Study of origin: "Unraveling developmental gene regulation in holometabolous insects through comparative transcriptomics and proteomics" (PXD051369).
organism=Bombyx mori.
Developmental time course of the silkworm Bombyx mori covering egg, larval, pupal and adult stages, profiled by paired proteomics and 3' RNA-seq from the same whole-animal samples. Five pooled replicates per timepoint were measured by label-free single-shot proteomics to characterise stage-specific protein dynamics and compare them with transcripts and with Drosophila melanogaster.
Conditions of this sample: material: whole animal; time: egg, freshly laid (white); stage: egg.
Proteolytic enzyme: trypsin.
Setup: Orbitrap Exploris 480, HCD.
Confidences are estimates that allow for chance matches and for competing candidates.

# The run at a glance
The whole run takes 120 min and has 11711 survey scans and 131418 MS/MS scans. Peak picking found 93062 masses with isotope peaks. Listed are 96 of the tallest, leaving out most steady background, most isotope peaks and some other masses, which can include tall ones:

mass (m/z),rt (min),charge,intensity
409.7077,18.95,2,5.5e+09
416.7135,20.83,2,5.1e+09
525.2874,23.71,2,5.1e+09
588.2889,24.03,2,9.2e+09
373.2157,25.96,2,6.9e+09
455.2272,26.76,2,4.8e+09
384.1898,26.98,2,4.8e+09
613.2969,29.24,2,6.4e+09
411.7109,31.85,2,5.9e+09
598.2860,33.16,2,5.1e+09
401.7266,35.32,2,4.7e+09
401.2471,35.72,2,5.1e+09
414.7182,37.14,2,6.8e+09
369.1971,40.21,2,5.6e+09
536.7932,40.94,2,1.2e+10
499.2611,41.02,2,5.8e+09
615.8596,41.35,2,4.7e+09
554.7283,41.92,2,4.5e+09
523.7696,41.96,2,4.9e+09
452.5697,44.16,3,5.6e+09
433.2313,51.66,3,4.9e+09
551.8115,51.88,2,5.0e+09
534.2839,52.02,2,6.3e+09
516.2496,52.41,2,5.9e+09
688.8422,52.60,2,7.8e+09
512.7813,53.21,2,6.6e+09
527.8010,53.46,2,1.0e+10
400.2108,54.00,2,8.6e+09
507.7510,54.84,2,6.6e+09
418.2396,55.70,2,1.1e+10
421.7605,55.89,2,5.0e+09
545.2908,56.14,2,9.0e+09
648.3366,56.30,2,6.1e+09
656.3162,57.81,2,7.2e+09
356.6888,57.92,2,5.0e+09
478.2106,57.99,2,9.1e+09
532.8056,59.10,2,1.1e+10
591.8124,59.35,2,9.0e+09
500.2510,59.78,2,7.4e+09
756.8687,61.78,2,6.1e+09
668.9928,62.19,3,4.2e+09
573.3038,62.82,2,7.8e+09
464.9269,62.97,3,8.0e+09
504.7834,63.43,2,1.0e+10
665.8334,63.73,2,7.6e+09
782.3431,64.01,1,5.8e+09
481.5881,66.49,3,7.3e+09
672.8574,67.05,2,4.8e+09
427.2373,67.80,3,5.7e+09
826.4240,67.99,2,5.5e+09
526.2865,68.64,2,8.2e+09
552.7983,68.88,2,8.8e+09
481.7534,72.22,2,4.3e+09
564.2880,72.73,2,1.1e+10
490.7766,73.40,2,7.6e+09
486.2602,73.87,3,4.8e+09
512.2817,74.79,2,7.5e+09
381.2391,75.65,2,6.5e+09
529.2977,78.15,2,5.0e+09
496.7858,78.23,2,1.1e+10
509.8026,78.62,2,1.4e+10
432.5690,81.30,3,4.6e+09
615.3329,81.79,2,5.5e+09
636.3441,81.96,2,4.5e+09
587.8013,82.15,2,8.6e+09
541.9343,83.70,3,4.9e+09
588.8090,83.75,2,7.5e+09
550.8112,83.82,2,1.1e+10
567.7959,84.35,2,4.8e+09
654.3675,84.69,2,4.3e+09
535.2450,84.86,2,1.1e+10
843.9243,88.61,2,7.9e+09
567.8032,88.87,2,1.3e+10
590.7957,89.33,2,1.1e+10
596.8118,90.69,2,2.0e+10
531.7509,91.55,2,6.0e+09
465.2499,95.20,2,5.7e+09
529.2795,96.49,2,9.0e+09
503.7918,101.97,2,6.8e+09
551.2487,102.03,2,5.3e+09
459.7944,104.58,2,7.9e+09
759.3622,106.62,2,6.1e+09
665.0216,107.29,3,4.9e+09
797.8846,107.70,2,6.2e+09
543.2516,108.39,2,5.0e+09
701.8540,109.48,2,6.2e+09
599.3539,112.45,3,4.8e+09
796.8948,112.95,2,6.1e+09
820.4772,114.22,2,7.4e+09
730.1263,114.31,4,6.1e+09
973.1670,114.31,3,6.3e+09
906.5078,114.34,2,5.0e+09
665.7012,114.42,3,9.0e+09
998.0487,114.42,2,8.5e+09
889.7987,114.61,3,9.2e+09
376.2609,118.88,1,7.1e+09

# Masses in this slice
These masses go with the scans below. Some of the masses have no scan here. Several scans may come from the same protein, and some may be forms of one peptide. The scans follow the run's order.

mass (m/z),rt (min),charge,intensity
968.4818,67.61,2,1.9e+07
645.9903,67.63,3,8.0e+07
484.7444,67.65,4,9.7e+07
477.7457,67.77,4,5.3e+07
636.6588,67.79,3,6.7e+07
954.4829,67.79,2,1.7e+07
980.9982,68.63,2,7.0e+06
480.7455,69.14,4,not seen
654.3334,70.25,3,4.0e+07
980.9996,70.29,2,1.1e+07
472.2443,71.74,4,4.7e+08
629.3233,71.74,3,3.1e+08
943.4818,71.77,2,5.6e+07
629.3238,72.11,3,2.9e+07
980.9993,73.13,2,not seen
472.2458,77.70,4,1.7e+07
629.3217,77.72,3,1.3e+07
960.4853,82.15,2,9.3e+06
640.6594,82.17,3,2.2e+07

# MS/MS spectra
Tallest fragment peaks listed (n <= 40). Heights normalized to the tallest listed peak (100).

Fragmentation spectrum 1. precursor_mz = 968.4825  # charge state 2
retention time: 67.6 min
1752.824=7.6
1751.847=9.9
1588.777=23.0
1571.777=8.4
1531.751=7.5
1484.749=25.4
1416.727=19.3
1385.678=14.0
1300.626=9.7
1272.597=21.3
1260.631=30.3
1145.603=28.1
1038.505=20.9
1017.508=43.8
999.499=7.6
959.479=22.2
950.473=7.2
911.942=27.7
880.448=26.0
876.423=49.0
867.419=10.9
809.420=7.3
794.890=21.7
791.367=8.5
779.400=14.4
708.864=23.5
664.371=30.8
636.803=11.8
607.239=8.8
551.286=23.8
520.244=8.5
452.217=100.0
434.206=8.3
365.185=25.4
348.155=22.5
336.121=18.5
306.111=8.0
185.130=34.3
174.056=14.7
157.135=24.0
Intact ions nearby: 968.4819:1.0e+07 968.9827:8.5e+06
Likeliest peptide: IAYGDGVDKHTDLVSW[+31.9898]K (prob. 0.90)
From: Low molecular mass lipoprotein PBMHP-12 (P09335)
Peak identities: a2 at 157.14, b2 at 185.13, internal SW[+31.9898] at 306.11, internal YGD at 336.12, y2-NH3 at 348.16, y2 at 365.19, y3-H2O at 434.21, y3 at 452.22, b5 at 520.24, y4 at 551.29, b12++ at 636.80, y5 at 664.37, y12++ at 708.86, y6 at 779.40, b8 at 791.37, y14++ at 794.89, y15-H2O++ at 867.42, y15++ at 876.42, y7 at 880.45, y16++ at 911.94, p-H2O++ at 959.48, y8-H2O at 999.50, y8 at 1017.51, b10-H2O at 1038.51, y9 at 1145.60, y10 at 1260.63, b12 at 1272.60, b13 at 1385.68, y12 at 1416.73, b14 at 1484.75, y13 at 1531.75, b15 at 1571.78, y14 at 1588.78, y15 at 1751.85

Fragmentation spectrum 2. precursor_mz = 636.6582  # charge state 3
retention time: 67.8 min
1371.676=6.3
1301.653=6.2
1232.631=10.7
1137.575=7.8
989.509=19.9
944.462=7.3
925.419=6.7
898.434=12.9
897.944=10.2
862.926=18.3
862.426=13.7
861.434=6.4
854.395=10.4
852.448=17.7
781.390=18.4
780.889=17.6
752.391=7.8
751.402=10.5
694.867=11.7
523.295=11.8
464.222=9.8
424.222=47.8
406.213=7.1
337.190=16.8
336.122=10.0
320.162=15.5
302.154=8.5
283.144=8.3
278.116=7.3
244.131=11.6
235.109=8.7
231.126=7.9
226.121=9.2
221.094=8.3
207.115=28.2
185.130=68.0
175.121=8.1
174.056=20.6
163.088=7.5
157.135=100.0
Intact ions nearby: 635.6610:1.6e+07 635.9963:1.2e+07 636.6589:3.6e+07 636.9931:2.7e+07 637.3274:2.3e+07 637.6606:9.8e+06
Relative to scan 1, this peptide measures about 28.00 Da lighter. Recurring here: that scan's b2. Shifted by that mass: scan 1's y2 to 337.19, y3 to 424.22, y4 to 523.30, y6 to 751.40, y7 to 852.45.
Likeliest peptide: IAYGDGVDKHTDLVSW[+3.9949]K (prob. 0.90)
From: Low molecular mass lipoprotein PBMHP-12 (P09335)
Peak identities: a2 at 157.14, b2 at 185.13, internal AY-CO at 207.12, internal YG at 221.09, internal AY at 235.11, internal DK at 244.13, internal SW[+3.9949] at 278.12, y2-NH3 at 320.16, internal YGD at 336.12, y2 at 337.19, y3-H2O at 406.21, y3 at 424.22, y4 at 523.30, y12++ at 694.87, y6 at 751.40, y13++ at 752.39, y14++ at 780.89, y14++ isotope at 781.39, y7 at 852.45, y15++ at 862.43, y15++ isotope at 862.93, y16++ at 897.94, y8 at 989.51, y10 at 1232.63

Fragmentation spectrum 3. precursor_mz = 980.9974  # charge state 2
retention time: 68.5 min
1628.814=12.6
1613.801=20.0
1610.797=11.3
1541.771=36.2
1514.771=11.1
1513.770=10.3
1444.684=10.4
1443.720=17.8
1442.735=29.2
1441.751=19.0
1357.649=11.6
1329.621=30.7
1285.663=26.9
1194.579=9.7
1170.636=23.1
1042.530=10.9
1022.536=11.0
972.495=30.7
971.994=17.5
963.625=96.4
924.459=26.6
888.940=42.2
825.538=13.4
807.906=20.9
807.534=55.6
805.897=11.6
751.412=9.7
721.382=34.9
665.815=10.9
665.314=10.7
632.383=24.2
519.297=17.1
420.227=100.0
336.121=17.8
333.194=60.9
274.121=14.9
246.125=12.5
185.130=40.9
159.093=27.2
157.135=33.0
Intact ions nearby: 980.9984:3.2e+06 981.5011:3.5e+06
Relative to scan 1, this peptide measures about 25.03 Da heavier. The peaks in common include that scan's b2. Moved by the same mass, divided by the ion's charge: scan 1's y8 to 1042.53, y9 to 1170.64, y10 to 1285.66, y12 to 1441.75, y12++ to 721.38.
Likeliest peptide: IAYGDGVDKH[+57.0215]TDLVSWK (prob. 0.55) or IAYGDGVDKHTD[+57.0215]LVSWK (prob. 0.10) or IAYGDGVDK[+57.0215]HTDLVSWK (prob. 0.05) or something else (prob. 0.30)
From: Low molecular mass lipoprotein PBMHP-12 (P09335), if the peptide is right
Peak identities for the leading candidate: a2 at 157.14, imm(W) at 159.09, b2 at 185.13, internal SW-CO at 246.13, internal SW at 274.12, y2 at 333.19, internal YGD at 336.12, y3 at 420.23, y4 at 519.30, y5 at 632.38, b12++ at 665.31, b12++ isotope at 665.82, y12++ at 721.38, b15-H2O++ at 805.90, y15++ at 888.94, y16++ at 924.46, p-H2O++ at 971.99, p-NH3++ at 972.50, y8 at 1042.53, y9 at 1170.64, y10 at 1285.66, b12 at 1329.62, y12 at 1441.75, a14 at 1513.77, a14 isotope at 1514.77, b14 at 1541.77, b15-H2O at 1610.80, y14 at 1613.80, b15 at 1628.81

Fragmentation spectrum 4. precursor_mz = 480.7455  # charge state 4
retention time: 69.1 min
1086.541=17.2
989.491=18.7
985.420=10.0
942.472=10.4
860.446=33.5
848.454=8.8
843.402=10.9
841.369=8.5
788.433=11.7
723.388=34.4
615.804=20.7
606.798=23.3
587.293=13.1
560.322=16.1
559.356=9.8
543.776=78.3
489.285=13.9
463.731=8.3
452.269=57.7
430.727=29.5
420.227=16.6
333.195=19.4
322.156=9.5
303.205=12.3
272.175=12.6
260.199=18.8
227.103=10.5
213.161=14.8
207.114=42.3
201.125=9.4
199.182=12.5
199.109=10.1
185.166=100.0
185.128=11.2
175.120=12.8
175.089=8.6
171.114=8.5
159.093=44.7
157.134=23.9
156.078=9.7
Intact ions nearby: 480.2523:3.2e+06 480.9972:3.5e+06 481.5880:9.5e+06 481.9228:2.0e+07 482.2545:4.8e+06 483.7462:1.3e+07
Likeliest peptide: IAYGDGVDKH[+15.9949]TDLVSWK (prob. 0.35) or something else (prob. 0.65)
From: Low molecular mass lipoprotein PBMHP-12 (P09335), if the peptide is right
Peak identities: a2 at 157.13, imm(W) at 159.09, b2 at 185.13, y2 at 333.20, y3 at 420.23, y7 at 848.45

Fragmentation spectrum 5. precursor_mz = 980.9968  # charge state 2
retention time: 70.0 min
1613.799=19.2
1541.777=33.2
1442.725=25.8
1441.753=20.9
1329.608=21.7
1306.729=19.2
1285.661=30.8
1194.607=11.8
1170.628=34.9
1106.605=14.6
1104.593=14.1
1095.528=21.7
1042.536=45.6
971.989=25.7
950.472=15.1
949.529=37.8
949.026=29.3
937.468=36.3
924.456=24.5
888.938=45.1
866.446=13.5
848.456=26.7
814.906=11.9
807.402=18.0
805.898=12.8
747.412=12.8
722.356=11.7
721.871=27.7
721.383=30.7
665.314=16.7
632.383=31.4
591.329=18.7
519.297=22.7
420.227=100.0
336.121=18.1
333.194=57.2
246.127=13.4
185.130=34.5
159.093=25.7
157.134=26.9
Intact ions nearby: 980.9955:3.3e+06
Against scan 1, this peptide measures about 25.03 Da heavier. The peaks in common include that scan's b2. Shifted by that mass, divided by the ion's charge: that scan's y8 to 1042.54, y9 to 1170.63, y10 to 1285.66, y12 to 1441.75, y12++ to 721.38.
Likeliest peptide: IAYGDGVDKH[+57.0215]TDLVSWK (prob. 0.85) or something else (prob. 0.15)
From: Low molecular mass lipoprotein PBMHP-12 (P09335)
Peak identities: a2 at 157.13, imm(W) at 159.09, b2 at 185.13, y2 at 333.19, internal YGD at 336.12, y3 at 420.23, y4 at 519.30, y5 at 632.38, b12++ at 665.31, y12++ at 721.38, y6 at 747.41, b15-H2O++ at 805.90, y14++ at 807.40, b15++ at 814.91, y7 at 848.46, y15++ at 888.94, y16++ at 924.46, p-H2O++ at 971.99, y8 at 1042.54, b10-H2O at 1095.53, y9 at 1170.63, y10 at 1285.66, b12 at 1329.61, y12 at 1441.75, b14 at 1541.78, y14 at 1613.80

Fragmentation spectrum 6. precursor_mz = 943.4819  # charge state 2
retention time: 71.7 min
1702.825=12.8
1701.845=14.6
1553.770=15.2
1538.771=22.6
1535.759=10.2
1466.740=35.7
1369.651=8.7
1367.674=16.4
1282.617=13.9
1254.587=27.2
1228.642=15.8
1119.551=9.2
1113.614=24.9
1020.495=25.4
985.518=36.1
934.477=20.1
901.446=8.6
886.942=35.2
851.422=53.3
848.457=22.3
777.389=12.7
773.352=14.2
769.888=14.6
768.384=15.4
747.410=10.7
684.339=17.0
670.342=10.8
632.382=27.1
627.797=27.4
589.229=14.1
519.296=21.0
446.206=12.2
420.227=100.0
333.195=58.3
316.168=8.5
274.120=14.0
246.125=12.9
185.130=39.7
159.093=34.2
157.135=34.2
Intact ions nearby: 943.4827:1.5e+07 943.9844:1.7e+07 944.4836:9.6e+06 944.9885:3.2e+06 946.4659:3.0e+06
Against scan 5, this peptide measures about 75.03 Da lighter. The peaks in common include scan 5's b2, y2, y3, y4, y5, y6 and y7. Shifted by that mass, divided by the ion's charge: scan 5's b12 to 1254.59, b12++ to 627.80, b14 to 1466.74, b15++ to 777.39, y14 to 1538.77.
Likeliest peptide: IAYGD[-18.0106]GVDKHTDLVSWK (prob. 0.85) or something else (prob. 0.15)
From: Low molecular mass lipoprotein PBMHP-12 (P09335)
Peak identities: a2 at 157.14, imm(W) at 159.09, b2 at 185.13, internal SW-CO at 246.13, internal SW at 274.12, y2-NH3 at 316.17, y2 at 333.20, y3 at 420.23, y4 at 519.30, b12++ at 627.80, y5 at 632.38, b13++ at 684.34, y6 at 747.41, b15-H2O++ at 768.38, y14++ at 769.89, b8 at 773.35, b15++ at 777.39, y7 at 848.46, y15++ at 851.42, y16++ at 886.94, b9 at 901.45, p-H2O++ at 934.48, y8 at 985.52, b10-H2O at 1020.50, y9 at 1113.61, y10 at 1228.64, b12 at 1254.59, b13 at 1367.67, b14 at 1466.74, b15-H2O at 1535.76, y14 at 1538.77, b15 at 1553.77, y15 at 1701.85

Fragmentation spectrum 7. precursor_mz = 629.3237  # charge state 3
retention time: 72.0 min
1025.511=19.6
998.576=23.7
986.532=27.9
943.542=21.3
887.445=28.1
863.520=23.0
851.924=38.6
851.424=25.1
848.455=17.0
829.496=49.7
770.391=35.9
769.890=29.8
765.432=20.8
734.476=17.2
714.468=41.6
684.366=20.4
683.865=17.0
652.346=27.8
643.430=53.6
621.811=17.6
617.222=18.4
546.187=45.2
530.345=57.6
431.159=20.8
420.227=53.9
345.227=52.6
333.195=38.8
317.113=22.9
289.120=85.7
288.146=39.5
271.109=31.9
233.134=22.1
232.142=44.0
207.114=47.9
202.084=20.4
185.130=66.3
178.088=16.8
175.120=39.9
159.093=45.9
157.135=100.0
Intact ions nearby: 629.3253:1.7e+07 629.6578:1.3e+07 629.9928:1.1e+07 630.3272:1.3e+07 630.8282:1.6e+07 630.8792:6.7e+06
Likeliest peptide: IAYGDGVD[-18.0106]KHTDLVSWK (prob. 0.30) or something else (prob. 0.70)
From: Low molecular mass lipoprotein PBMHP-12 (P09335), if the peptide is right
Peak identities: a2 at 157.14, imm(W) at 159.09, b2 at 185.13, y2 at 333.20, y3 at 420.23, y12++ at 683.87, y12++ isotope at 684.37, y14++ at 769.89, y14++ isotope at 770.39, y7 at 848.46, y15++ at 851.42, y15++ isotope at 851.92

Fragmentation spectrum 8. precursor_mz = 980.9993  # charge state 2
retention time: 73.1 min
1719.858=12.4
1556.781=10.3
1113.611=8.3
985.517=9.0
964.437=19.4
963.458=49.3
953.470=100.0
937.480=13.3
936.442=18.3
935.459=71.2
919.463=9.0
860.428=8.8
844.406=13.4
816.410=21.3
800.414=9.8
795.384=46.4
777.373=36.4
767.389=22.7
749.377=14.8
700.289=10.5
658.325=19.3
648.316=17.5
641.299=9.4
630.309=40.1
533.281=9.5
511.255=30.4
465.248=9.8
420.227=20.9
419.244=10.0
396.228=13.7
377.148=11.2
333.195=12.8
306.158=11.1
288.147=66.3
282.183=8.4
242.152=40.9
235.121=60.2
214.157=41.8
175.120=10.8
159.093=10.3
Likeliest peptide: [+57.0215]-IAYGDGVDKHTDLVSWK (prob. 0.35) or something else (prob. 0.65)
From: Low molecular mass lipoprotein PBMHP-12 (P09335), if the peptide is right
Peak identities: imm(W) at 159.09, a2 at 214.16, b2 at 242.15, y2 at 333.20, y3 at 420.23, y15++ at 860.43, y8 at 985.52, y9 at 1113.61, y14 at 1556.78, y15 at 1719.86

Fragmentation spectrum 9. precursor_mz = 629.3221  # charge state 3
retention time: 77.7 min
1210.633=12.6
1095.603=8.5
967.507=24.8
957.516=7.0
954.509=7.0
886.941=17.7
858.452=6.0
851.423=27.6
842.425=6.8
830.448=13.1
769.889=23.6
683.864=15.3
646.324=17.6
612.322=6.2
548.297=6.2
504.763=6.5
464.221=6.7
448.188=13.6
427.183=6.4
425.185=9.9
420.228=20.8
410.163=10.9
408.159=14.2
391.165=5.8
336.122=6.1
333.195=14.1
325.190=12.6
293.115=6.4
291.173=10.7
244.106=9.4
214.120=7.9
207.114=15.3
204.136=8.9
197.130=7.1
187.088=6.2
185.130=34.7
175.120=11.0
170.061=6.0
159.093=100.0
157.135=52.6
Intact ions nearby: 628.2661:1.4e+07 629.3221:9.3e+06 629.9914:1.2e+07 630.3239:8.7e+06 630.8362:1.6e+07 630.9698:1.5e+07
The same neutral mass as scan 6, in a different charge state, but 6 min later. A modification may sit on another residue here, which would move the fragments between the two sites. Recurring here: scan 6's b2, y2, y3, y14++, y15++ and y16++.
Likeliest peptide: IAYGDGVDKHTD[-18.0106]LVSWK (prob. 0.50) or IAYGDGVDKHT[-18.0106]DLVSWK (prob. 0.35) or something else (prob. 0.15)
From: Low molecular mass lipoprotein PBMHP-12 (P09335)
Peak identities for the leading candidate: a2 at 157.14, imm(W) at 159.09, b2 at 185.13, y2 at 333.20, internal YGD at 336.12, y3 at 420.23, y12++ at 683.86, y14++ at 769.89, y7 at 830.45, y15-H2O++ at 842.43, y15++ at 851.42, y16++ at 886.94, y8 at 967.51, y9 at 1095.60, y10 at 1210.63

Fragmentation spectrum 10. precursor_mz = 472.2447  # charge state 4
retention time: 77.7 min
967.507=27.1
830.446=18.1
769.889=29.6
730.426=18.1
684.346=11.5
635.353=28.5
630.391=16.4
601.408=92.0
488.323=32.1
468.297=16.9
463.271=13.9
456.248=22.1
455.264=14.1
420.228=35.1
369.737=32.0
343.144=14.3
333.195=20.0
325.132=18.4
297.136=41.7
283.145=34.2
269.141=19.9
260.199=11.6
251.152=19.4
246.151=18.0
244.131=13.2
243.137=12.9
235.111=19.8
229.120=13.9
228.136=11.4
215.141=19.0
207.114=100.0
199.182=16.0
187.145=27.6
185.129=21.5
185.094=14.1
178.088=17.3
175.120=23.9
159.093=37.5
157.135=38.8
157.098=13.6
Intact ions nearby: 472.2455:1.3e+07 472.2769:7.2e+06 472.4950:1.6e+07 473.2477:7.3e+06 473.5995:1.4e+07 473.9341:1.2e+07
Likeliest peptide: IAYGDGVDKHTD[-18.0106]LVSWK (prob. 0.45) or IAYGDGVDKHT[-18.0106]DLVSWK (prob. 0.30) or something else (prob. 0.25)
From: Low molecular mass lipoprotein PBMHP-12 (P09335), if the peptide is right
Peak identities for the leading candidate: a2 at 157.14, imm(W) at 159.09, b2 at 185.13, y2 at 333.20, y3 at 420.23, y12+++ at 456.25, b13++ at 684.35, y14++ at 769.89, y7 at 830.45, y8 at 967.51

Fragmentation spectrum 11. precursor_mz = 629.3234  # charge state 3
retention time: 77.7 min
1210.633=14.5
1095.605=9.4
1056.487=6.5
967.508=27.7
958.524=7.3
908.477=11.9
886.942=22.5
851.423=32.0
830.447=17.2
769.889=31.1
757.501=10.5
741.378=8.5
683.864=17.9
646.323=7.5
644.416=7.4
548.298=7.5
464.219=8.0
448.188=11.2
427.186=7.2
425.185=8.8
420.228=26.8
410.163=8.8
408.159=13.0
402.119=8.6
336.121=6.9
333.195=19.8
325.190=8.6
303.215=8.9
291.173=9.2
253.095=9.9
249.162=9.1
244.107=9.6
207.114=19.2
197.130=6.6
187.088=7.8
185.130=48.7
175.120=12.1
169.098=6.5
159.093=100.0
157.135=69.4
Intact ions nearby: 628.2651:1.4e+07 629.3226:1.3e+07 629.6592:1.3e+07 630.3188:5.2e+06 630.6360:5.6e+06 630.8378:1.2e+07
The same neutral mass as scan 6, at another charge, but 6 min later. A modification may sit on another residue here, which would move the fragments between the two sites. The peaks in common include that scan's b2, y2, y3, y14++, y15++ and y16++.
Likeliest peptide: IAYGDGVDKHTD[-18.0106]LVSWK (prob. 0.50) or IAYGDGVDKHT[-18.0106]DLVSWK (prob. 0.35) or something else (prob. 0.15)
From: Low molecular mass lipoprotein PBMHP-12 (P09335)
Peak identities for the leading candidate: a2 at 157.14, imm(W) at 159.09, b2 at 185.13, y2 at 333.20, internal YGD at 336.12, y3 at 420.23, y12++ at 683.86, y13++ at 741.38, y14++ at 769.89, y7 at 830.45, y15++ at 851.42, y16++ at 886.94, y8 at 967.51, y9 at 1095.61, y10 at 1210.63

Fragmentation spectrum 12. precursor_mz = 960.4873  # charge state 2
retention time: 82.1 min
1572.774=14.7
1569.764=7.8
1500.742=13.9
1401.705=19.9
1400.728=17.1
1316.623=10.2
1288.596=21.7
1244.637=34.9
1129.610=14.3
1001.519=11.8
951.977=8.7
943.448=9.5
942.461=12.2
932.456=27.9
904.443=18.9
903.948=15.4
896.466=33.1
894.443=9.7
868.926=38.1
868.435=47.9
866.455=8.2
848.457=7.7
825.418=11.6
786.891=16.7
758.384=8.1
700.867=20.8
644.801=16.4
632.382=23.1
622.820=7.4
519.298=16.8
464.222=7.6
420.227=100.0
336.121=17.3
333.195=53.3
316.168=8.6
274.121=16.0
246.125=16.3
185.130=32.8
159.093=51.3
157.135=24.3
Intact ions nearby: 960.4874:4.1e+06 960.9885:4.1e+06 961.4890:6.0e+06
Compared with scan 5, the neutral mass is about 41.02 Da lighter. Recurring here: that scan's b2, y2, y3, y4, y5 and y7. Shifted by that mass, divided by the ion's charge: scan 5's b12 to 1288.60, b12++ to 644.80, b14 to 1500.74, y8 to 1001.52, y9 to 1129.61.
Likeliest peptide: IAYGDGVDKH[+15.9949]TDLVSWK (prob. 0.90)
From: Low molecular mass lipoprotein PBMHP-12 (P09335)
Peak identities: a2 at 157.14, imm(W) at 159.09, b2 at 185.13, internal SW-CO at 246.13, internal SW at 274.12, y2-NH3 at 316.17, y2 at 333.20, internal YGD at 336.12, y3 at 420.23, y4 at 519.30, y10++ at 622.82, y5 at 632.38, b12++ at 644.80, y12++ at 700.87, y13++ at 758.38, y14++ at 786.89, y7 at 848.46, y16++ at 903.95, y16++ isotope at 904.44, p-NH3++ at 951.98, y8 at 1001.52, y9 at 1129.61, y10 at 1244.64, b12 at 1288.60, y12 at 1400.73, b14 at 1500.74, b15-H2O at 1569.76, y14 at 1572.77

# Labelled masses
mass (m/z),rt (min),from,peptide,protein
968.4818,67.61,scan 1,IAYGDGVDKHTDLVSW[+31.9898]K,Low molecular mass lipoprotein PBMHP-12 (P09335)
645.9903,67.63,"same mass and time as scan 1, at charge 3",IAYGDGVDKHTDLVSW[+31.9898]K,Low molecular mass lipoprotein PBMHP-12 (P09335)
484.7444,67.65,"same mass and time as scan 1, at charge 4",IAYGDGVDKHTDLVSW[+31.9898]K,Low molecular mass lipoprotein PBMHP-12 (P09335)
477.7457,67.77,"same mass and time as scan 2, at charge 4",IAYGDGVDKHTDLVSW[+3.9949]K,Low molecular mass lipoprotein PBMHP-12 (P09335)
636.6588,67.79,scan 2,IAYGDGVDKHTDLVSW[+3.9949]K,Low molecular mass lipoprotein PBMHP-12 (P09335)
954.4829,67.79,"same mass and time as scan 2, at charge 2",IAYGDGVDKHTDLVSW[+3.9949]K,Low molecular mass lipoprotein PBMHP-12 (P09335)
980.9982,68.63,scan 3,IAYGDGVDKH[+57.0215]TDLVSWK (uncertain),"Low molecular mass lipoprotein PBMHP-12 (P09335), if the peptide is right"
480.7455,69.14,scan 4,IAYGDGVDKH[+15.9949]TDLVSWK (only a guess),"Low molecular mass lipoprotein PBMHP-12 (P09335), if the peptide is right"
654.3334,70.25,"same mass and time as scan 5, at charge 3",IAYGDGVDKH[+57.0215]TDLVSWK,Low molecular mass lipoprotein PBMHP-12 (P09335)
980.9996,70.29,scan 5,IAYGDGVDKH[+57.0215]TDLVSWK,Low molecular mass lipoprotein PBMHP-12 (P09335)
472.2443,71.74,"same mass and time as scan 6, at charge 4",IAYGD[-18.0106]GVDKHTDLVSWK,Low molecular mass lipoprotein PBMHP-12 (P09335)
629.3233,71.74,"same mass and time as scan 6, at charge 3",IAYGD[-18.0106]GVDKHTDLVSWK,Low molecular mass lipoprotein PBMHP-12 (P09335)
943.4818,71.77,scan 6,IAYGD[-18.0106]GVDKHTDLVSWK,Low molecular mass lipoprotein PBMHP-12 (P09335)
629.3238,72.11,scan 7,IAYGDGVD[-18.0106]KHTDLVSWK (only a guess),"Low molecular mass lipoprotein PBMHP-12 (P09335), if the peptide is right"
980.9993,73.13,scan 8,[+57.0215]-IAYGDGVDKHTDLVSWK (only a guess),"Low molecular mass lipoprotein PBMHP-12 (P09335), if the peptide is right"
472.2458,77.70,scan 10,IAYGDGVDKHTD[-18.0106]LVSWK (only a guess),"Low molecular mass lipoprotein PBMHP-12 (P09335), if the peptide is right"
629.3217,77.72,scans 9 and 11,IAYGDGVDKHTD[-18.0106]LVSWK (site uncertain),Low molecular mass lipoprotein PBMHP-12 (P09335)
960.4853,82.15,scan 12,IAYGDGVDKH[+15.9949]TDLVSWK,Low molecular mass lipoprotein PBMHP-12 (P09335)
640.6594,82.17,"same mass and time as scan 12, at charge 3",IAYGDGVDKH[+15.9949]TDLVSWK,Low molecular mass lipoprotein PBMHP-12 (P09335)